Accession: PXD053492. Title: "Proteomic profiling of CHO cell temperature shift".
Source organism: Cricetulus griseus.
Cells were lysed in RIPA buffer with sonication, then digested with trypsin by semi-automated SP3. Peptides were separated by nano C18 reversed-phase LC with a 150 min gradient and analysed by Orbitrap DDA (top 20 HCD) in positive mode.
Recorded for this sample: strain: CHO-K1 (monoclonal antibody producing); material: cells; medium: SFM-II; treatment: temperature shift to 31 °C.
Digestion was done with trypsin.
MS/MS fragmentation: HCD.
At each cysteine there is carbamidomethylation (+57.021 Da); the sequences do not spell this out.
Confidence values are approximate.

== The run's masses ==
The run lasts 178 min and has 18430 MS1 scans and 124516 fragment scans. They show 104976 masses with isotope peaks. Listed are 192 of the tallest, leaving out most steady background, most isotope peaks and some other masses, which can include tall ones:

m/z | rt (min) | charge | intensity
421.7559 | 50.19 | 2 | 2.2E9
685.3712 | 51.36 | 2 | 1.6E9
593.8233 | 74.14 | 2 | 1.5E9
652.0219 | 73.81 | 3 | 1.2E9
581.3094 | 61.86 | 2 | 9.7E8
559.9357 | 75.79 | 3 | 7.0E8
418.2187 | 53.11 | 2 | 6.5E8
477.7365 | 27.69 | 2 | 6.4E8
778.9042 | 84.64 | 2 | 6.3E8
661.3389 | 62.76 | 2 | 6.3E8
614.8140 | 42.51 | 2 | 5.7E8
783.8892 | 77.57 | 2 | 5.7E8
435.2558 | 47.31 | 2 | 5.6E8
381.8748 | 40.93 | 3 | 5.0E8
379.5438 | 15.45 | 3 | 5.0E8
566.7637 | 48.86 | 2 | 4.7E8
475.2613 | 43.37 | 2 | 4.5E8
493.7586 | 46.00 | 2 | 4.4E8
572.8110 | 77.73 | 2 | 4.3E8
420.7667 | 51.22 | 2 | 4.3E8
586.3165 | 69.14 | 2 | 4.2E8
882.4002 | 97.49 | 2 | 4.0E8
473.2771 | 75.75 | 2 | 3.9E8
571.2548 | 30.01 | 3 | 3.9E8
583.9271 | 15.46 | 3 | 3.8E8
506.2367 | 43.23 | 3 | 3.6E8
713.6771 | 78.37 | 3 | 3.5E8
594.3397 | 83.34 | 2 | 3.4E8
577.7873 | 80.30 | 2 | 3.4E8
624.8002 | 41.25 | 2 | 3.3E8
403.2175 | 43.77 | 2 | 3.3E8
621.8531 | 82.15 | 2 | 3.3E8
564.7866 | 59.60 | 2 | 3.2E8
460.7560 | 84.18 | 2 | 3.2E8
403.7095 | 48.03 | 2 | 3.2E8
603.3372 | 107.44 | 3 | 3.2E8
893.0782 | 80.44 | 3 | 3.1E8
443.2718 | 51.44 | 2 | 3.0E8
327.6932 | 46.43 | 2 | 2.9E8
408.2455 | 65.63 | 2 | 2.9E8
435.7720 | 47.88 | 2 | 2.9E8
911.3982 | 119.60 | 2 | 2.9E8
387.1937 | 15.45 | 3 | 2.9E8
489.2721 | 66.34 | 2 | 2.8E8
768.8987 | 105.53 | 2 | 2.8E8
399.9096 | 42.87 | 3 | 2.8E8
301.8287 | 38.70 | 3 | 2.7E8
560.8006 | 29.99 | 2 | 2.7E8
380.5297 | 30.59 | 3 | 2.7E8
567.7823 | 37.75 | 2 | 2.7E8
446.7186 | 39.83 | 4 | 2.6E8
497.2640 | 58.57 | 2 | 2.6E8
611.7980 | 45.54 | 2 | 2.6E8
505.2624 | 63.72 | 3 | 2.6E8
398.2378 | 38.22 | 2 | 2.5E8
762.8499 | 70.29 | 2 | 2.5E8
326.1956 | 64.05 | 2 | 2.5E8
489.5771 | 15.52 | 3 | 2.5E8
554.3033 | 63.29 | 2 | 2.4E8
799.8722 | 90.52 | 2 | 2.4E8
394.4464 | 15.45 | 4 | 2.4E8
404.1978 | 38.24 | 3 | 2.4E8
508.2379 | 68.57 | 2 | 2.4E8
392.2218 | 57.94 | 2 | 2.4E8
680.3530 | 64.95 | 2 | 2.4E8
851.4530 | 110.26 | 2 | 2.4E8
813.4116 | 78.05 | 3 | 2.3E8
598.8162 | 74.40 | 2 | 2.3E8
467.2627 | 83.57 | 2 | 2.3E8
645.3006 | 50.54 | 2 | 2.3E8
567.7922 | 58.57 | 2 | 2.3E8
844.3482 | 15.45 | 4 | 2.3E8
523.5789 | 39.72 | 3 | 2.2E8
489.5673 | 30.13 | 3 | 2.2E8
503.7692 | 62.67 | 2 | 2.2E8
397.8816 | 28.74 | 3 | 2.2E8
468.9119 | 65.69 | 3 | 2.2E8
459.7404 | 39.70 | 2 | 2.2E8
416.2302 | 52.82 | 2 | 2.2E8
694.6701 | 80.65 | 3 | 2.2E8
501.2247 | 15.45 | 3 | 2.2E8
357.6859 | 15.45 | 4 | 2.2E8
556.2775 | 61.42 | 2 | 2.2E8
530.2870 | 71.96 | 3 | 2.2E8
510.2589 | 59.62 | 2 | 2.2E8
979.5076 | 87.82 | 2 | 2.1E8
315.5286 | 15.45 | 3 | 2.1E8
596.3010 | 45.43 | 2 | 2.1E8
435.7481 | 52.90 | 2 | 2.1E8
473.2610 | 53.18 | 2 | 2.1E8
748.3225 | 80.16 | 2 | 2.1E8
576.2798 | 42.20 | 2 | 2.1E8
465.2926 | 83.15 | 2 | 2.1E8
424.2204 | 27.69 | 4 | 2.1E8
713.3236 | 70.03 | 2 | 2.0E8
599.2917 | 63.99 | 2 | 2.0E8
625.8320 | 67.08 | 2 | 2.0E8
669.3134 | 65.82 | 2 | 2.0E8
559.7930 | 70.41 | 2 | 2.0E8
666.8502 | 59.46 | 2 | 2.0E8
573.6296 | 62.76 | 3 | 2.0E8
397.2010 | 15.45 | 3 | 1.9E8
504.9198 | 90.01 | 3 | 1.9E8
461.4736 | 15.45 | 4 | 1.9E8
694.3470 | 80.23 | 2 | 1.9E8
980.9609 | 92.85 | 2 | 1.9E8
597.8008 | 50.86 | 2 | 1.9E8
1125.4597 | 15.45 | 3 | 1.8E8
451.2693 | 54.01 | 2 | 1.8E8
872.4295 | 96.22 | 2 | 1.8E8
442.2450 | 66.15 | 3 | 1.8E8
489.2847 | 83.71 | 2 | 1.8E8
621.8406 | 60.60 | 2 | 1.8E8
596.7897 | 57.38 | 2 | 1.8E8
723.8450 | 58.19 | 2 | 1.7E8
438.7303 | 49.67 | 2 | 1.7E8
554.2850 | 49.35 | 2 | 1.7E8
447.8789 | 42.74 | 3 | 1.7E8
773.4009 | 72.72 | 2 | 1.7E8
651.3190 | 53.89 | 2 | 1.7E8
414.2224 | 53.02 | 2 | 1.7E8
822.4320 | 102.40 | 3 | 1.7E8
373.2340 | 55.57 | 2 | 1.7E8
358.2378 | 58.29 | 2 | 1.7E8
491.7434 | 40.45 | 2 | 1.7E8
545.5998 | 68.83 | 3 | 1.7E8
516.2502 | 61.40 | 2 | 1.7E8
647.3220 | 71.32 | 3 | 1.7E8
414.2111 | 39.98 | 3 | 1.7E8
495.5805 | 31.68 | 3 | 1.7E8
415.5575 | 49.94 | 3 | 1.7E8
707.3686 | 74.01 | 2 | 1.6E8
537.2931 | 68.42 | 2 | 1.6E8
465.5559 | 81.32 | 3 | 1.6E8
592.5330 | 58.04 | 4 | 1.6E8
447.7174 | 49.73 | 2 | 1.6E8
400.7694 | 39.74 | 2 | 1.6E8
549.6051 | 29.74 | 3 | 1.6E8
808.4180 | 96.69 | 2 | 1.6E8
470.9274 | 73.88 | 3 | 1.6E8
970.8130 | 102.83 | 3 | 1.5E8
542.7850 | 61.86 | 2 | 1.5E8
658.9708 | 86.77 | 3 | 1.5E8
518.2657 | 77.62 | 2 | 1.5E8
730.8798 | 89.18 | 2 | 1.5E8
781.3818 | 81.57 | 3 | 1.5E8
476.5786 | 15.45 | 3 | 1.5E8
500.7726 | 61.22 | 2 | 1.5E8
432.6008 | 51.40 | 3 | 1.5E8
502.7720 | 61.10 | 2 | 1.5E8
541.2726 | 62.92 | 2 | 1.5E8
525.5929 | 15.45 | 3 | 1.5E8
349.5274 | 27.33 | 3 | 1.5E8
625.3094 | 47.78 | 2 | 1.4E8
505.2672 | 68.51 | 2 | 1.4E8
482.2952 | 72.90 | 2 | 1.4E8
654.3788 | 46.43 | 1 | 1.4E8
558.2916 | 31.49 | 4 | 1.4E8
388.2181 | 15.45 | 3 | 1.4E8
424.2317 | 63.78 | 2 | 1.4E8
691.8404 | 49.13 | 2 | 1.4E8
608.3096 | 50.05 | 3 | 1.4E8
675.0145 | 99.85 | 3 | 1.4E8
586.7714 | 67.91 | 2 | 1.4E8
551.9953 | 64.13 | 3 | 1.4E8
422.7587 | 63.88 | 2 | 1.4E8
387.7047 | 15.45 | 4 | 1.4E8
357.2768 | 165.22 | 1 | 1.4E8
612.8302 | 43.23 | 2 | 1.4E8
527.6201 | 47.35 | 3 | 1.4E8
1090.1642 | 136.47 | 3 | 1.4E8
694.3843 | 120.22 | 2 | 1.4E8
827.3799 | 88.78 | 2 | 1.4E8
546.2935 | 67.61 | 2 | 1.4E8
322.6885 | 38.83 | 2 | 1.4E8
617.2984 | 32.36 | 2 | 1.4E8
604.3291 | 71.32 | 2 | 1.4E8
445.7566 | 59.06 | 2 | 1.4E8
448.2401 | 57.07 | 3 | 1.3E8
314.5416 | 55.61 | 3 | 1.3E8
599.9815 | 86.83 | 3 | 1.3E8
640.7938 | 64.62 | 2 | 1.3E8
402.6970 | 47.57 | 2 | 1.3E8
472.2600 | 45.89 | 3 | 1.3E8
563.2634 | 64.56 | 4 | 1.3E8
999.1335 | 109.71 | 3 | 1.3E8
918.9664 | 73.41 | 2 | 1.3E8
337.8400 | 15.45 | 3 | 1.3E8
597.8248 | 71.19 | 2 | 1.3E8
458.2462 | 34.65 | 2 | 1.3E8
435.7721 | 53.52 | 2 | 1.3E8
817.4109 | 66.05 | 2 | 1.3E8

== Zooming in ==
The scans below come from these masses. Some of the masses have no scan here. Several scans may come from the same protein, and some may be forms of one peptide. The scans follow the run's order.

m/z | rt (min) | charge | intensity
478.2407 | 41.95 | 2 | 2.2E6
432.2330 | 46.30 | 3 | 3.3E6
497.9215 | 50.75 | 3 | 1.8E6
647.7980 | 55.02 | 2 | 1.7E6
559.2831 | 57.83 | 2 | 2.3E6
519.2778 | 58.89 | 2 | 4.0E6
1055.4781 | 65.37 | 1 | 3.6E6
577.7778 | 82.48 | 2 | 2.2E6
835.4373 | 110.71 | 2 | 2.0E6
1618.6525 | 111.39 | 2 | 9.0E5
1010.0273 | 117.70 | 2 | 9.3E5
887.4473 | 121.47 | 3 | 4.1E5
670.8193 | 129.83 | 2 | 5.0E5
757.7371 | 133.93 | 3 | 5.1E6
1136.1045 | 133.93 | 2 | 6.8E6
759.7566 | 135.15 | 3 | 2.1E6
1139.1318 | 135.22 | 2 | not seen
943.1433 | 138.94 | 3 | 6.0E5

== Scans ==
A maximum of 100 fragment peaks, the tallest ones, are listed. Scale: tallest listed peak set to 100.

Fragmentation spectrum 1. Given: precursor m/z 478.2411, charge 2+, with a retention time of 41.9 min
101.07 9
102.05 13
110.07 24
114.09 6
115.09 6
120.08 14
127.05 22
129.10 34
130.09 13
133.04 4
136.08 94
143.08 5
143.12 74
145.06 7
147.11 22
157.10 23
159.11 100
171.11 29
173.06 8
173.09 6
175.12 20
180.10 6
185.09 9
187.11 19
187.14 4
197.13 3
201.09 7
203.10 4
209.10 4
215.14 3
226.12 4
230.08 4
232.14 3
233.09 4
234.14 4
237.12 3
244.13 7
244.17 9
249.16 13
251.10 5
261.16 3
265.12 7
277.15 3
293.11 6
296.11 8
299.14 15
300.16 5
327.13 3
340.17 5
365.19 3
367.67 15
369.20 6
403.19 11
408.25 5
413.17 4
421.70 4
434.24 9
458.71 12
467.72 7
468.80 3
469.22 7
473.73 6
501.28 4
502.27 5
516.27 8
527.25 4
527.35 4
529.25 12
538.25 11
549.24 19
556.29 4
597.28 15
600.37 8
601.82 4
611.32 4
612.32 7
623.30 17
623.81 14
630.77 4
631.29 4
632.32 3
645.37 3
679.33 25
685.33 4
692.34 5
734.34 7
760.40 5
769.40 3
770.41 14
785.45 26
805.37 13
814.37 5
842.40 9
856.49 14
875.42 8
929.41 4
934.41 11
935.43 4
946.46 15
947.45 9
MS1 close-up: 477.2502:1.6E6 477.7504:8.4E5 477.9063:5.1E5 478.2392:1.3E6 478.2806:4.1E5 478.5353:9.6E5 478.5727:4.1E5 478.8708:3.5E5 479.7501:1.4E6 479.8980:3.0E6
Annotation:
175.12,y(1)
232.14,y(2)
369.20,y(3)
516.27,y(4)
679.33,y(5)
340.17,y(5)(2+)
842.40,y(6)
421.70,y(6)(2+)
277.15,b(2)
249.16,a(2)
110.07,imm. H
120.08,imm. F
136.08,imm. Y
Proposed peptide: LYYFHGR [0.99]
Protein: Glutathione S-transferase (LOC100753254, G3I5H1)

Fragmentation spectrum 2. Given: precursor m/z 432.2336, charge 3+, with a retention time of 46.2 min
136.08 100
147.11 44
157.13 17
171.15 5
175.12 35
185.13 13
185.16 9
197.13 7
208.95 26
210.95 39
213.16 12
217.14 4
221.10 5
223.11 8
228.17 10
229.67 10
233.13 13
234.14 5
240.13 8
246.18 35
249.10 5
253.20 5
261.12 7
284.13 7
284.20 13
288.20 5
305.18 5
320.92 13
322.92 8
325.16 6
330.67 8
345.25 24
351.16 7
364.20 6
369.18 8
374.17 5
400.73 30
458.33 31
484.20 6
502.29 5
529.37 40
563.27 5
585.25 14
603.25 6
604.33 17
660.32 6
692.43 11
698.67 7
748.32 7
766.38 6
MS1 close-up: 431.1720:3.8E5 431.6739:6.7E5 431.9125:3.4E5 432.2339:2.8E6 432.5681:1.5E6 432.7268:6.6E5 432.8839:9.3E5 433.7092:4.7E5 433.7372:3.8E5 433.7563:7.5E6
Annotation:
147.11,y(1)
246.18,y(2)
345.25,y(3)
458.33,y(4)
229.67,y(4)(2+)
529.37,y(5)
692.43,y(6)
228.17,y(2)-H2O
240.13,b(2)-H2O
369.18,b(3)-H2O
585.25,b(5)-H2O
748.32,b(6)-H2O
157.13,AL-CO internal
185.13,AL internal
185.16,LV-CO internal
213.16,LV internal
284.20,ALV internal
136.08,imm. Y
Proposed peptide: EKEESYALVVK [0.99]
Protein: Glutathione S-transferase (LOC100753254, G3I5H1)

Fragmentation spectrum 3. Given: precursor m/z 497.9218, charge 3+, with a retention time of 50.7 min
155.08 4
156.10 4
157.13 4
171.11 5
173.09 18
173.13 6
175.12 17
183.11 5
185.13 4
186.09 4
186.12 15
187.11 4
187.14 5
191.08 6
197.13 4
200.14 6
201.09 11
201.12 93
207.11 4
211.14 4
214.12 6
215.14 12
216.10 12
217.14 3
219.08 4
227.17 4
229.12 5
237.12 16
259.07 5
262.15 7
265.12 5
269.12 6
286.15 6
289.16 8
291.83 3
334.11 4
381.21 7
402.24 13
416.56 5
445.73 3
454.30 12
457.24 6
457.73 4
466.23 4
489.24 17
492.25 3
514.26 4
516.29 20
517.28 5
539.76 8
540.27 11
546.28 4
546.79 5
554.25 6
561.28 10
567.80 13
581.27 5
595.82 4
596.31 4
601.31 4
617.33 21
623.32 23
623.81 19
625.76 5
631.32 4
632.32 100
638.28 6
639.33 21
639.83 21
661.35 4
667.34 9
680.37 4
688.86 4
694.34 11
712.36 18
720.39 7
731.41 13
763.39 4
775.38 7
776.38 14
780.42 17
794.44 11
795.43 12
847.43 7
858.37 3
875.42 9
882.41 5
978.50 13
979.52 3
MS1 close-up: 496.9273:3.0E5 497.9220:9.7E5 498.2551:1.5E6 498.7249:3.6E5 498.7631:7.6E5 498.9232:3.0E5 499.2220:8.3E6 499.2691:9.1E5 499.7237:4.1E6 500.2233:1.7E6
Annotation:
175.12,y(1)
289.16,y(2)
402.24,y(3)
516.29,y(4)
617.33,y(5)
978.50,y(8)
567.80,y(9)(2+)
632.32,y(10)(2+)
688.86,y(11)(2+)
229.12,b(2)
514.26,b(4)
712.36,b(6)
875.42,b(7)
763.39,y(6)-NH3
623.32,y(10)-H2O(2+)
623.81,y(10)-NH3(2+)
680.37,y(11)-NH3(2+)
694.34,b(6)-H2O
201.12,a(2)
847.43,a(7)
492.25,precursor-NH3(3+)
216.10,TN internal
237.12,TY-CO internal
265.12,TY internal
286.15,ER internal
Proposed peptide: DIERPTYTNLNR [0.99]
Protein: Tubulin alpha-1B chain (TUBA1B, P68361) (or a close relative)

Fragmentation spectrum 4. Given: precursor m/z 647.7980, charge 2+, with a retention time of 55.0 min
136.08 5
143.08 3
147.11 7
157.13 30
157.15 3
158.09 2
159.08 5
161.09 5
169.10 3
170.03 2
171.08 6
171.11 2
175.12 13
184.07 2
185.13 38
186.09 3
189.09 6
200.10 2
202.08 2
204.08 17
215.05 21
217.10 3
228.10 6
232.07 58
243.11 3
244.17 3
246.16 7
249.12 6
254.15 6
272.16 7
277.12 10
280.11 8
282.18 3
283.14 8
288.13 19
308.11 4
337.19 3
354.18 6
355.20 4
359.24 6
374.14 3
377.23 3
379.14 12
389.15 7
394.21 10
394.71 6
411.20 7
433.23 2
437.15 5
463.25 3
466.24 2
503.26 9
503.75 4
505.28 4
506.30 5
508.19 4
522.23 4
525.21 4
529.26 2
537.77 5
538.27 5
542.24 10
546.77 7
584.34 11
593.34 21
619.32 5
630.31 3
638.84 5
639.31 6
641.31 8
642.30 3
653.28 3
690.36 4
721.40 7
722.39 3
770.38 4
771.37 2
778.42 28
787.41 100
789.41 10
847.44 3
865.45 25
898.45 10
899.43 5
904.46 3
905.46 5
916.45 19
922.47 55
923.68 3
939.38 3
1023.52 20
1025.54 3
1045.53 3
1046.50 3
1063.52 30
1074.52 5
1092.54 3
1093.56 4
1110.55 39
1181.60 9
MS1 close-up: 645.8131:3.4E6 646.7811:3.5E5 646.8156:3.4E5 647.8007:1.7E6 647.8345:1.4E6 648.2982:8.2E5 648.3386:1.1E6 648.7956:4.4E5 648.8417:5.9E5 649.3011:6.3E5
Annotation:
147.11,y(1)
377.23,y(3)
505.28,y(4)
619.32,y(5)
690.36,y(6)
787.41,y(7)
394.21,y(7)(2+)
916.45,y(8)
1063.52,y(9)
232.07,b(2)
379.14,b(3)
508.19,b(4)
770.38,y(7)-NH3
898.45,y(8)-H2O
899.43,y(8)-NH3
1046.50,y(9)-NH3
204.08,a(2)
283.14,PAN internal
411.20,PANQ internal
437.15,CFE internal
542.24,PANQM internal
641.31,PANQMV internal
Proposed peptide: ACFEPANQMVK [0.99]
Protein: Tubulin alpha-1B chain (TUBA1B, P68361) (or a close relative)

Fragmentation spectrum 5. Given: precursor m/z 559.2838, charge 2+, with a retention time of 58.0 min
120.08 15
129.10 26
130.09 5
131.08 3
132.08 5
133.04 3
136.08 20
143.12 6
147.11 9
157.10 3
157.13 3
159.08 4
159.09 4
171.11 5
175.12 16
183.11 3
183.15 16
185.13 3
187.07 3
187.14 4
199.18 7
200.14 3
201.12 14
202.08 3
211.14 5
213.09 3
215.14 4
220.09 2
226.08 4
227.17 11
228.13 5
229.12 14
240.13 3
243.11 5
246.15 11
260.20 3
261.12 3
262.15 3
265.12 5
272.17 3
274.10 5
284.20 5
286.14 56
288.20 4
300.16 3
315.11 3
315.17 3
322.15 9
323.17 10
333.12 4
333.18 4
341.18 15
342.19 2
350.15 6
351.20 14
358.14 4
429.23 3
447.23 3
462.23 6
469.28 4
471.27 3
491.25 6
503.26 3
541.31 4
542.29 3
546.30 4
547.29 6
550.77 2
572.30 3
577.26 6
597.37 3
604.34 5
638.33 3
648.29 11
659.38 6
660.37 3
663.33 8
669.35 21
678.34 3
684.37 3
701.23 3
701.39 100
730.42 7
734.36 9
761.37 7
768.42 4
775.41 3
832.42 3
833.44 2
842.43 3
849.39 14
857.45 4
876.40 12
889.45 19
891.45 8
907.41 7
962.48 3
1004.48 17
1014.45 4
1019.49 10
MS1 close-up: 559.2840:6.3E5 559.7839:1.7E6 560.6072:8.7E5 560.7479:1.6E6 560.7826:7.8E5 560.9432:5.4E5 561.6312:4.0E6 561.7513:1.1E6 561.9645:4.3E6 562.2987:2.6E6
Annotation:
175.12,y(1)
262.15,y(2)
491.25,y(4)
604.34,y(5)
701.39,y(6)
351.20,y(6)(2+)
889.45,y(8)
1004.48,y(9)
229.12,b(2)
286.14,b(3)
684.37,y(6)-NH3
342.19,y(6)-H2O(2+)
201.12,a(2)
550.77,precursor-NH3(2+)
Proposed peptide: IDGMPLTQSR [0.99]
Protein: Glutathione S-transferase (LOC100753254, G3I5H1)

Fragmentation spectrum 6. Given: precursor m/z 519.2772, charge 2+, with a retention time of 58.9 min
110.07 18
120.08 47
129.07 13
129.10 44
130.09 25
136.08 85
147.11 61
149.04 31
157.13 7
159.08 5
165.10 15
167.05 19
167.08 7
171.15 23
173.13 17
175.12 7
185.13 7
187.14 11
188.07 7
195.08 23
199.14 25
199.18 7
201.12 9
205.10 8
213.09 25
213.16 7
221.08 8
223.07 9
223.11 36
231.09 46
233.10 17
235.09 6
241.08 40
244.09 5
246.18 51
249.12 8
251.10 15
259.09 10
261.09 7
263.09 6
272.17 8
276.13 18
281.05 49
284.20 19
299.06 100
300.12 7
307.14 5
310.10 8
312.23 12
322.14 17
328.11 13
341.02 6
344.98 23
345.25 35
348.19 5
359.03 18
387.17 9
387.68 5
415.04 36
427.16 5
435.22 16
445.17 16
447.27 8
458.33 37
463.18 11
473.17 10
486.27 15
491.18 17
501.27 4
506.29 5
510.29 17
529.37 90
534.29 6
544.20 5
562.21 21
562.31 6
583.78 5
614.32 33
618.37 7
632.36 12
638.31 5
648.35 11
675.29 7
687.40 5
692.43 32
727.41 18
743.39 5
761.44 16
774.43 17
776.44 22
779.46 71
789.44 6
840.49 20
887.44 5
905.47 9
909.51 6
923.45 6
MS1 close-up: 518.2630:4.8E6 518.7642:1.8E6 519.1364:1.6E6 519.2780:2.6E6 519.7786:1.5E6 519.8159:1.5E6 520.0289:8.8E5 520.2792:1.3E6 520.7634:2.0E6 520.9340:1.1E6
Compared with scan 2, the neutral mass is about 257.14 Da lighter. Recurring here: scan 2's y(1), y(2), y(3), y(4), y(5) and y(6).
Annotation:
147.11,y(1)
246.18,y(2)
345.25,y(3)
458.33,y(4)
529.37,y(5)
692.43,y(6)
779.46,y(7)
259.09,b(2)
129.10,y(1)-H2O
130.09,y(1)-NH3
241.08,b(2)-H2O
328.11,b(3)-H2O
491.18,b(4)-H2O
562.21,b(5)-H2O
675.29,b(6)-H2O
231.09,a(2)
284.20,ALV internal
322.14,SYA internal
348.19,YAL internal
435.22,SYAL internal
136.08,imm. Y
Proposed peptide: EESYALVVK [0.99]
Protein: Glutathione S-transferase (LOC100753254, G3I5H1)
Looks chimeric with: VVLLGAPNAGK (2+), giving b(2) 199.14, b(3) 312.23, y(5) 486.27, y(7) 614.32, y(8) 727.41, y(9) 840.49

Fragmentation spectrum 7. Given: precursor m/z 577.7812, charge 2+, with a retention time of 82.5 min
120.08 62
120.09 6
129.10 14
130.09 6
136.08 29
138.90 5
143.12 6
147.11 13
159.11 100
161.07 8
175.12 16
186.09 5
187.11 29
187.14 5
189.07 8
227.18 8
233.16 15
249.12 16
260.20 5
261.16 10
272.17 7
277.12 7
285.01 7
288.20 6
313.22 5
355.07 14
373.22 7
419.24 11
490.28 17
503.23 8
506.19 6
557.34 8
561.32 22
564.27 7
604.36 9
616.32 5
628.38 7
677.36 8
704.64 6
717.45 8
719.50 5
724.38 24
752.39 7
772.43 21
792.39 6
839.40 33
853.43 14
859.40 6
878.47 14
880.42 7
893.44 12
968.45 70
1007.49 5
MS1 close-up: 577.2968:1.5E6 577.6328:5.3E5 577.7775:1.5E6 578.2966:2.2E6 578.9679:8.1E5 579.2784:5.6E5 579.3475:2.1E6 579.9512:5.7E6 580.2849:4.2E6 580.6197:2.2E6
Annotation:
175.12,y(1)
288.20,y(2)
419.24,y(3)
490.28,y(4)
561.32,y(5)
724.38,y(6)
839.40,y(7)
968.45,y(8)
187.11,b(2)
159.11,a(2)
136.08,imm. Y
Proposed peptide: SVEDYAAMLR [0.90]
Protein: Phosphoglucomutase-1 (Pgm1, A0A8C2N9R4)

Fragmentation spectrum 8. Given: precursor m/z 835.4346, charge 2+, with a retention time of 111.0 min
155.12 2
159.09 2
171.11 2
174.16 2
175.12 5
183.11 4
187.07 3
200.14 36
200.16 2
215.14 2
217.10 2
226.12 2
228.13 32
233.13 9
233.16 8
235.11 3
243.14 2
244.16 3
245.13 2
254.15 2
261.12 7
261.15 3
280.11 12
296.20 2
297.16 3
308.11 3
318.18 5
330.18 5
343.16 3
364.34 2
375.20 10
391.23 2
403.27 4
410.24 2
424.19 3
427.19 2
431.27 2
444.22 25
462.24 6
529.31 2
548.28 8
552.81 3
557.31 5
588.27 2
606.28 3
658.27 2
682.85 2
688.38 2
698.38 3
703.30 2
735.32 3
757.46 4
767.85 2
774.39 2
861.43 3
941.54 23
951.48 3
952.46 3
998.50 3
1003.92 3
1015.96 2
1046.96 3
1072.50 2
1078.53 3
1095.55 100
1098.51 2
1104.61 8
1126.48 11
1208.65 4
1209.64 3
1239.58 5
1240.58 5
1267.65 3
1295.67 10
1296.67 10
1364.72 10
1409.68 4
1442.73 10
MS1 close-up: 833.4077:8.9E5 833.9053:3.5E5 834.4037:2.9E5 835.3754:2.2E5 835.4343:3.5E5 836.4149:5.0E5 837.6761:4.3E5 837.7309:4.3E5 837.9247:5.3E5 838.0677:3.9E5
Annotation:
175.12,y(1)
688.38,y(6)
998.50,y(8)
1095.55,y(9)
548.28,y(9)(2+)
1208.65,y(10)
1295.67,y(11)
1442.73,y(12)
228.13,b(2)
375.20,b(3)
462.24,b(4)
1078.53,y(9)-NH3
444.22,b(4)-H2O
557.31,b(5)-H2O
200.14,a(2)
217.10,FS-H2O internal
233.13,PY-CO internal
235.11,FS internal
261.12,PY internal
1296.67,y(11) iso1
Proposed peptide: NIFSIPYFQQTGVR [0.99]
Protein: Phosphoglucomutase-1 (Pgm1, A0A8C2N9R4)

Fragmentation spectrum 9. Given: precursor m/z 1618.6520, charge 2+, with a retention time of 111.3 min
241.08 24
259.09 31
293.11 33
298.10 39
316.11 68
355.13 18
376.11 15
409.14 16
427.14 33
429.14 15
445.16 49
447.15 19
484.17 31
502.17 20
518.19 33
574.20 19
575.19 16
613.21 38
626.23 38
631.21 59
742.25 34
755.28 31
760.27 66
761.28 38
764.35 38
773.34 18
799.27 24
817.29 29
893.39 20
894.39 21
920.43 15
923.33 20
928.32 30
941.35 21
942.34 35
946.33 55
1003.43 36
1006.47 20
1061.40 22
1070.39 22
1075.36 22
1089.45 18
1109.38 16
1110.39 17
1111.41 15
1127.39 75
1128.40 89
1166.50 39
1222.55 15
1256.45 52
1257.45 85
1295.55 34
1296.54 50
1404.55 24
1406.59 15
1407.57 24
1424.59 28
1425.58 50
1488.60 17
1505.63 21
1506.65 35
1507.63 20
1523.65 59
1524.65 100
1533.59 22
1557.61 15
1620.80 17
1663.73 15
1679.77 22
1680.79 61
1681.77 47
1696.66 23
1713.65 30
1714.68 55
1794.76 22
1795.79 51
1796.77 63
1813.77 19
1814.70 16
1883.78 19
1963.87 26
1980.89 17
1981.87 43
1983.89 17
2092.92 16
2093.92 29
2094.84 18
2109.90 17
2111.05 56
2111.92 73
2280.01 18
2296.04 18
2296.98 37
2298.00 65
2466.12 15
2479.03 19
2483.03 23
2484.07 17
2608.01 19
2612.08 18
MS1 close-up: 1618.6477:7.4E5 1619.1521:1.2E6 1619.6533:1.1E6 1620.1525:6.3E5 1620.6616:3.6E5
Annotation:
626.23,y(5)
755.28,y(6)
941.35,y(8)
1070.39,y(9)
1127.39,y(10)
1256.45,y(11)
1713.65,y(16)
376.11,b(3)
447.15,b(4)
518.19,b(5)
1003.43,b(9)
1166.50,b(10)
1295.55,b(11)
1424.59,b(12)
1523.65,b(13)
1679.77,b(15)
1794.76,b(16)
1980.89,b(18)
2109.90,b(19)
293.11,y(2)-H2O
923.33,y(8)-H2O
1109.38,y(10)-H2O
429.14,b(4)-H2O
1406.59,b(12)-H2O
1407.57,b(12)-NH3
1505.63,b(13)-H2O
1506.65,b(13)-NH3
1963.87,b(18)-NH3
2092.92,b(19)-NH3
298.10,EGE-H2O internal
316.11,EGE internal
445.16,EGEE internal
1110.39,y(10)-H2O iso1
1296.54,b(11) iso1
1524.65,b(13) iso1
2093.92,b(19)-NH3 iso1
Proposed peptide: EDMAALEKDYEEVGVDSVEGEGEEEGEEY [0.99]
Protein: Tubulin alpha-1B chain (TUBA1B, P68361) (or a close relative)

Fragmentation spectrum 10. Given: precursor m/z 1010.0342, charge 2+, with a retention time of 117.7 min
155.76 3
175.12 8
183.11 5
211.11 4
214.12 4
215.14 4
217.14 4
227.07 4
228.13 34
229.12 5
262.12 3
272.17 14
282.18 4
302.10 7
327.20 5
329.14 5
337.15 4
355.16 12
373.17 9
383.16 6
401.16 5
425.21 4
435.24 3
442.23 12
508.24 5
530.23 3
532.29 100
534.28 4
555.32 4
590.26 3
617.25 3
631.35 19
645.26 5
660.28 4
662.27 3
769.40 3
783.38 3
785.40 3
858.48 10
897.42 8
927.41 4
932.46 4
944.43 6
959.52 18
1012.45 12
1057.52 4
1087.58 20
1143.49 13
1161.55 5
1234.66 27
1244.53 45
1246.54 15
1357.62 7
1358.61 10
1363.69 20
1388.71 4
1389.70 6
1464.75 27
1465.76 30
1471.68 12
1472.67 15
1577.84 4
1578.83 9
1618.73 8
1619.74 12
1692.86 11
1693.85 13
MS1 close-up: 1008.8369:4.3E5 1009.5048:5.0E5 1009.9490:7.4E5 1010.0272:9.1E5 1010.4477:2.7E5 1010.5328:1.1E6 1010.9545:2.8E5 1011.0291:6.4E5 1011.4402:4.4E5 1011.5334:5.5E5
Annotation:
175.12,y(1)
272.17,y(2)
435.24,y(3)
532.29,y(4)
631.35,y(5)
858.48,y(7)
959.52,y(8)
1087.58,y(9)
1234.66,y(10)
1363.69,y(11)
1464.75,y(12)
1577.84,y(13)
1692.86,y(14)
228.13,b(2)
327.20,b(3)
442.23,b(4)
555.32,b(5)
785.40,b(7)
932.46,b(8)
1388.71,b(12)
211.11,b(2)-NH3
425.21,b(4)-NH3
214.12,NV internal
215.14,LT internal
229.12,DL internal
329.14,NVD internal
1389.70,b(12) iso1
1465.76,y(12) iso1
Proposed peptide: LNVDLTEFQTNLVPYPR [0.90]
Protein: Tubulin alpha-1B chain (TUBA1B, P68361) (or a close relative)

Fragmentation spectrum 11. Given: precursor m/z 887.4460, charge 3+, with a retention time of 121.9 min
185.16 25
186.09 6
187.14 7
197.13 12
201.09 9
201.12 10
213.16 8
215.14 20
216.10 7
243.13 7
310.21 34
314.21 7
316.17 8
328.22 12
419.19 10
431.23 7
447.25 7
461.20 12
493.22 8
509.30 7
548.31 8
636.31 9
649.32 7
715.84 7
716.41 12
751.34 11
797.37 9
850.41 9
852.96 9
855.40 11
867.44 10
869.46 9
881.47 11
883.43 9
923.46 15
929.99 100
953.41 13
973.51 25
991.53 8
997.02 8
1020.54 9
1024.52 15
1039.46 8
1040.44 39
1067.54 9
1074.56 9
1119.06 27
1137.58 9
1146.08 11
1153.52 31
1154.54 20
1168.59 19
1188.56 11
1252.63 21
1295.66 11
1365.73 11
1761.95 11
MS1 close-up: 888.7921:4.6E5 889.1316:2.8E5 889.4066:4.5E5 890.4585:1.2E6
Annotation: no assignments
Proposed peptide: unknown

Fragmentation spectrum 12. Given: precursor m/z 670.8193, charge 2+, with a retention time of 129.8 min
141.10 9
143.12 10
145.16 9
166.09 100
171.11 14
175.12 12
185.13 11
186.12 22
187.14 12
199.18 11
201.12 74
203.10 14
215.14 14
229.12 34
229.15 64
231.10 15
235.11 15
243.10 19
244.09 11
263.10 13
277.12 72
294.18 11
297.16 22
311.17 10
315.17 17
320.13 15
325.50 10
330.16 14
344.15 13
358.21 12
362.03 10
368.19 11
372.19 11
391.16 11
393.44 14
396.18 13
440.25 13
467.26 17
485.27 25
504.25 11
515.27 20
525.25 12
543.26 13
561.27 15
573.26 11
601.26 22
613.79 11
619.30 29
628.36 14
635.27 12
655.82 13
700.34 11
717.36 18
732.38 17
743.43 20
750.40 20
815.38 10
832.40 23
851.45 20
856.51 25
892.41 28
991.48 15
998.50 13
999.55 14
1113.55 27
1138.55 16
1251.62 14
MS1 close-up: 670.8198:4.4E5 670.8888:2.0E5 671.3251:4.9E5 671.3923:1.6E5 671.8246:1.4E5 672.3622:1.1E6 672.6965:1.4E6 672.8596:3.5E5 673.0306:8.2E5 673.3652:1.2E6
Annotation:
166.09,y(1)
396.18,y(3)
263.10,b(2)
320.13,b(3)
391.16,b(4)
504.25,b(5)
717.36,b(7)
277.12,y(2)-H2O
601.26,b(6)-NH3
235.11,a(2)
244.09,DGA internal
330.16,DLT internal
Proposed peptide: FDGALNVDLTEF [0.99]
Protein: Tubulin alpha-1B chain (TUBA1B, P68361) (or a close relative)

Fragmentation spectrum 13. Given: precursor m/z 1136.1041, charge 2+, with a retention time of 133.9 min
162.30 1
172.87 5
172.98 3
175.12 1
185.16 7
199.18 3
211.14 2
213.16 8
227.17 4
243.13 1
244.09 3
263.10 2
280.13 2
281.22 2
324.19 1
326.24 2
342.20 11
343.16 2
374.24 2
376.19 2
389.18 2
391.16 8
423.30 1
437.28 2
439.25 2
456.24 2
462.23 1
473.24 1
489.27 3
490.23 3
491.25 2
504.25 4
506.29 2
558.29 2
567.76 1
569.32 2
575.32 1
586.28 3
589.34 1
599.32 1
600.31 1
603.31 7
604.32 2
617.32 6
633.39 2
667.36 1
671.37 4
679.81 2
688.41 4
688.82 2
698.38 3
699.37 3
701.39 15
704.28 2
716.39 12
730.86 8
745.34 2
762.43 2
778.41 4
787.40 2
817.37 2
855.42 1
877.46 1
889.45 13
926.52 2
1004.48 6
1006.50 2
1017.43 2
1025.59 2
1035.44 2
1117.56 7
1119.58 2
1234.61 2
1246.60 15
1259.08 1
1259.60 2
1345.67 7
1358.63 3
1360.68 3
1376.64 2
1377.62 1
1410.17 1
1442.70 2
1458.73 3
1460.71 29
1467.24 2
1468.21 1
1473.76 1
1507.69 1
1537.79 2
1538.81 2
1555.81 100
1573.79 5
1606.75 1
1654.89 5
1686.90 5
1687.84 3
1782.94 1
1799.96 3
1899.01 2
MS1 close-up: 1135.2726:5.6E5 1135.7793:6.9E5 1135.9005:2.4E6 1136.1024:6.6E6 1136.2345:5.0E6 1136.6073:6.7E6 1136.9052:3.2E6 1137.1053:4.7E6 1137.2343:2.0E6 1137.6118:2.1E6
Compared with scan 5, this peptide measures about 1153.64 Da heavier. The peaks in common include that scan's y(1), y(4), y(6), y(8) and y(9).
Annotation:
175.12,y(1)
491.25,y(4)
701.39,y(6)
889.45,y(8)
1004.48,y(9)
1117.56,y(10)
1246.60,y(11)
1345.67,y(12)
1555.81,y(14)
778.41,y(14)(2+)
1654.89,y(15)
1782.94,y(16)
227.17,b(2)
374.24,b(3)
489.27,b(4)
617.32,b(5)
716.39,b(6)
926.52,b(8)
1025.59,b(9)
473.24,y(4)-H2O
1537.79,y(14)-H2O
599.32,b(5)-H2O
600.31,b(5)-NH3
698.38,b(6)-H2O
699.37,b(6)-NH3
199.18,a(2)
211.14,PL internal
243.13,EI internal
244.09,DQ internal
263.10,FD internal
343.16,DQV internal
376.19,LFD internal
391.16,FDQ internal
439.25,PLVE internal
490.23,FDQV internal
504.25,LFDQ internal
667.36,PLVEID internal
1538.81,y(14)-H2O iso1
Proposed peptide: LLFDQVPLVEIDGMPLTQSR [0.99]
Protein: Glutathione S-transferase (LOC100753254, G3I5H1)
Looks chimeric with: VLEMPYQGEELSMVILLPEDIEDESTGLKK (3+), giving b(2) 213.16, b(3) 342.20, y(6) 633.39, y(7) 762.43, y(8) 877.46, y(9) 1006.50, y(10) 1119.58, y(11) 1234.61, y(13) 1460.71, y(14) 1573.79, y(16) 1799.96, y(17) 1899.01

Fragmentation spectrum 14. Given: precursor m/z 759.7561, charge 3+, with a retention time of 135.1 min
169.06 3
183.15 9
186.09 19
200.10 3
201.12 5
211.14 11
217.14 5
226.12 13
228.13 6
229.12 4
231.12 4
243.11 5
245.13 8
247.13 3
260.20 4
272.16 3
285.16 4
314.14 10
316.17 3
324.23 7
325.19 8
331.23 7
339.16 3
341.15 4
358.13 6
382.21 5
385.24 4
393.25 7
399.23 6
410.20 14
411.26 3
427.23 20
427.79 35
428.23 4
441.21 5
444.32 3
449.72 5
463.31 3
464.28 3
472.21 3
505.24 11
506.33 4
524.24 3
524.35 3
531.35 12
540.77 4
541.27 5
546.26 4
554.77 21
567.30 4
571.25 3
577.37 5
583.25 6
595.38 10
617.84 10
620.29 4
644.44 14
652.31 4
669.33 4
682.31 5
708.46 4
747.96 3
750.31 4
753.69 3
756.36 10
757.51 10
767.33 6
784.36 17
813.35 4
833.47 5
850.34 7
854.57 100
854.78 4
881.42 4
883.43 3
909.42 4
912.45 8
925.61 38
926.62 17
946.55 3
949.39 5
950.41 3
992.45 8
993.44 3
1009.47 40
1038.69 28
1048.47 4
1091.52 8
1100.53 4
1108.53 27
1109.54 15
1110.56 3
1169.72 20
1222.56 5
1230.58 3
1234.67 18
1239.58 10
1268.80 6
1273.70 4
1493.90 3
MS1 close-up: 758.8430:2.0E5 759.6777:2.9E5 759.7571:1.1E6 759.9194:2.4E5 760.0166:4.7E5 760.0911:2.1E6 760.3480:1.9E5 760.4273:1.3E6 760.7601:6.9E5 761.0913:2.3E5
Annotation:
260.20,y(2)
331.23,y(3)
444.32,y(4)
531.35,y(5)
644.44,y(6)
757.51,y(7)
854.57,y(8)
427.79,y(8)(2+)
925.61,y(9)
463.31,y(9)(2+)
1038.69,y(10)
1169.72,y(11)
1268.80,y(12)
1493.90,y(14)
200.10,b(3)
314.14,b(4)
427.23,b(5)
541.27,b(6)
669.33,b(7)
784.36,b(8)
881.42,b(9)
1009.47,b(10)
1108.53,b(11)
1239.58,b(12)
410.20,b(5)-NH3
524.24,b(6)-NH3
652.31,b(7)-NH3
767.33,b(8)-NH3
992.45,b(10)-NH3
1091.52,b(11)-NH3
1222.56,b(12)-NH3
399.23,a(5)
756.36,a(8)
183.15,PL-CO internal
186.09,AN internal
201.12,IS internal
211.14,PL internal
217.14,ML-CO internal
226.12,PQ internal
228.13,NI internal
231.12,VM internal
243.11,NQ internal
245.13,ML internal
272.16,SIA internal
316.17,MLA internal
324.23,PLI internal
325.19,PQV internal
341.15,QDP internal
358.13,NQD internal
385.24,ISIA internal
595.38,PLISIA internal
Proposed peptide: GAANINQDPQVMLAPLISIALK [0.99]
Protein: Phosphoglucomutase-1 (Pgm1, A0A8C2N9R4)

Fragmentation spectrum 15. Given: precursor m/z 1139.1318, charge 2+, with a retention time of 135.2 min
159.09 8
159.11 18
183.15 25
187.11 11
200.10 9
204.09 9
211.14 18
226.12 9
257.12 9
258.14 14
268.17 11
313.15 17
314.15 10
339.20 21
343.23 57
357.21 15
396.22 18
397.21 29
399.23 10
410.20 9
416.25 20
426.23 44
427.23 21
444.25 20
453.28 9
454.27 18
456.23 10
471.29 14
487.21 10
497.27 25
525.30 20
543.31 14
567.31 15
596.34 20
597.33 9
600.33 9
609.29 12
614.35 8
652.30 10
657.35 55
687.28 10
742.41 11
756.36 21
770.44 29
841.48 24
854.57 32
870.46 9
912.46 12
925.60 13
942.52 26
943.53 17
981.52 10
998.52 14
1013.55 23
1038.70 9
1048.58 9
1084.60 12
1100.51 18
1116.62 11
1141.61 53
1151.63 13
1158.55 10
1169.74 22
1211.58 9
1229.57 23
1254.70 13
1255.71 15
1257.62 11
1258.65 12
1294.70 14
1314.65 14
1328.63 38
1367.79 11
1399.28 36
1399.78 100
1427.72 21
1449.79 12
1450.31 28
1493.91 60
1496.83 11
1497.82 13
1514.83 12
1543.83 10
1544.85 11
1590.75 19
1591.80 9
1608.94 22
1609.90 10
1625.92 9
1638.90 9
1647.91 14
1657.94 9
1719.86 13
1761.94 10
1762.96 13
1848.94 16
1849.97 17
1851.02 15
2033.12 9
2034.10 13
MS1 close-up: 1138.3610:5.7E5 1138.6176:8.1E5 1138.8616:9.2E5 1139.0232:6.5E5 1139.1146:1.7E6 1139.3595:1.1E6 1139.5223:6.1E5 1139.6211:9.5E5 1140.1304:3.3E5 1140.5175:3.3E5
Same neutral mass as scan 14, in a different charge state and at about the same time. Shared peaks include scan 14's b(3), b(4), b(5), y(8), y(9), y(10), y(11) and y(14).
Annotation:
854.57,y(8)
925.60,y(9)
1038.70,y(10)
1169.74,y(11)
1493.91,y(14)
1608.94,y(15)
1851.02,y(17)
200.10,b(3)
314.15,b(4)
427.23,b(5)
410.20,b(5)-NH3
652.30,b(7)-NH3
Proposed peptide: GAANINQDPQVMLAPLISIALK [0.90]
Protein: Phosphoglucomutase-1 (Pgm1, A0A8C2N9R4)

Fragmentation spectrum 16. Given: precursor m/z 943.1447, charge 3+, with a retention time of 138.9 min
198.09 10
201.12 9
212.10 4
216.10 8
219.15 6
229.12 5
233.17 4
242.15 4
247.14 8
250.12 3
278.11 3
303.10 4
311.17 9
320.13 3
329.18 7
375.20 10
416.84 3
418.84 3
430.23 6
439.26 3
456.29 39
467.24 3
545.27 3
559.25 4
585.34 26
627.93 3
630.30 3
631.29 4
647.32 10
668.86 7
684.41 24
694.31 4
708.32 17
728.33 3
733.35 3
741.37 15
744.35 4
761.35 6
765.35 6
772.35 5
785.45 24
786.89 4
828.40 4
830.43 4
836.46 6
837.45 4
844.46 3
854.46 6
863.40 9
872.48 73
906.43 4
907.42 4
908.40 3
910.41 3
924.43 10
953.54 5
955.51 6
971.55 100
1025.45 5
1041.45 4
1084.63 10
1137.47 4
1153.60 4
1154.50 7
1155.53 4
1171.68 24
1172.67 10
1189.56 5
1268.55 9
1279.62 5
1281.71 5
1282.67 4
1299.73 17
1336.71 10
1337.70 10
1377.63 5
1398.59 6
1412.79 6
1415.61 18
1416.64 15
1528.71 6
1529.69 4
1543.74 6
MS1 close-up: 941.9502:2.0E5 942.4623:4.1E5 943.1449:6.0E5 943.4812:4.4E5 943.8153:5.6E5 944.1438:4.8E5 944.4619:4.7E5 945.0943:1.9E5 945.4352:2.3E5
Annotation:
456.29,y(4)
585.34,y(5)
684.41,y(6)
785.45,y(7)
872.48,y(8)
971.55,y(9)
1084.63,y(10)
1171.68,y(11)
1299.73,y(12)
1412.79,y(13)
247.14,b(2)
375.20,b(3)
647.32,b(6)
761.35,b(7)
924.43,b(8)
1025.45,b(9)
1154.50,b(10)
1268.55,b(11)
1415.61,b(12)
1528.71,b(13)
439.26,y(4)-NH3
854.46,y(8)-H2O
953.54,y(9)-H2O
1281.71,y(12)-H2O
559.25,b(5)-NH3
630.30,b(6)-NH3
906.43,b(8)-H2O
1137.47,b(10)-NH3
1398.59,b(12)-NH3
219.15,a(2)
198.09,QS-H2O internal
201.12,SI internal
216.10,QS internal
229.12,VE internal
242.15,IQ internal
250.12,NY-CO internal
278.11,NY internal
311.17,IQS-H2O internal
329.18,IQS internal
Proposed peptide: VFQSNANYTENFIQSIVSTVEPALR [0.99]
Protein: Phosphoglucomutase-1 (Pgm1, A0A8C2N9R4)

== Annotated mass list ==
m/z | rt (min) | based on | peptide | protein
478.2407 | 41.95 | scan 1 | LYYFHGR | Glutathione S-transferase (G3I5H1)
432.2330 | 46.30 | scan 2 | EKEESYALVVK | Glutathione S-transferase (G3I5H1)
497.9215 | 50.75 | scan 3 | DIERPTYTNLNR | TUBA1B (or a close relative)
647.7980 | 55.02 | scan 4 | ACFEPANQMVK | TUBA1B (or a close relative)
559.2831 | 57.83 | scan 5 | IDGMPLTQSR | Glutathione S-transferase (G3I5H1)
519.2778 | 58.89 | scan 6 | EESYALVVK | Glutathione S-transferase (G3I5H1)
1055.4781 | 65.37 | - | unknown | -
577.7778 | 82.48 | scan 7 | SVEDYAAMLR | Pgm1
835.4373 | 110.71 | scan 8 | NIFSIPYFQQTGVR | Pgm1
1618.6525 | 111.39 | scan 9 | EDMAALEKDYEEVGVDSVEGEGEEEGEEY | TUBA1B (or a close relative)
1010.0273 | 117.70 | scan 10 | LNVDLTEFQTNLVPYPR | TUBA1B (or a close relative)
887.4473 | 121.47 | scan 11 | unknown | -
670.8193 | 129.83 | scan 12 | FDGALNVDLTEF | TUBA1B (or a close relative)
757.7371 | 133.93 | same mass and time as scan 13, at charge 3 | LLFDQVPLVEIDGMPLTQSR | Glutathione S-transferase (G3I5H1)
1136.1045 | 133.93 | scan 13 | LLFDQVPLVEIDGMPLTQSR | Glutathione S-transferase (G3I5H1)
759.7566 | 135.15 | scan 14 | GAANINQDPQVMLAPLISIALK | Pgm1
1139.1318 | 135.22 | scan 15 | GAANINQDPQVMLAPLISIALK | Pgm1
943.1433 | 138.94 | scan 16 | VFQSNANYTENFIQSIVSTVEPALR | Pgm1

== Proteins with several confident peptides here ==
- Scans 1, 2, 5, 6 and 13: 5 peptides of Glutathione S-transferase (LOC100753254, G3I5H1). These scans cover residues 7-13, 50-69 and 116-126 of its 222 residues.
- Scans 3, 4, 9, 10 and 12: 5 peptides of Tubulin alpha-1B chain (TUBA1B, P68361). These scans cover residues 218-229, 244-264, 294-304 and 423-451 of its 451 residues. Each could also come from a close relative.
- Scans 7, 8, 14, 15 and 16: 4 peptides of Phosphoglucomutase-1 (Pgm1, A0A8C2N9R4). These scans cover residues 28-52, 191-200, 316-329 and 524-545 of its 562 residues.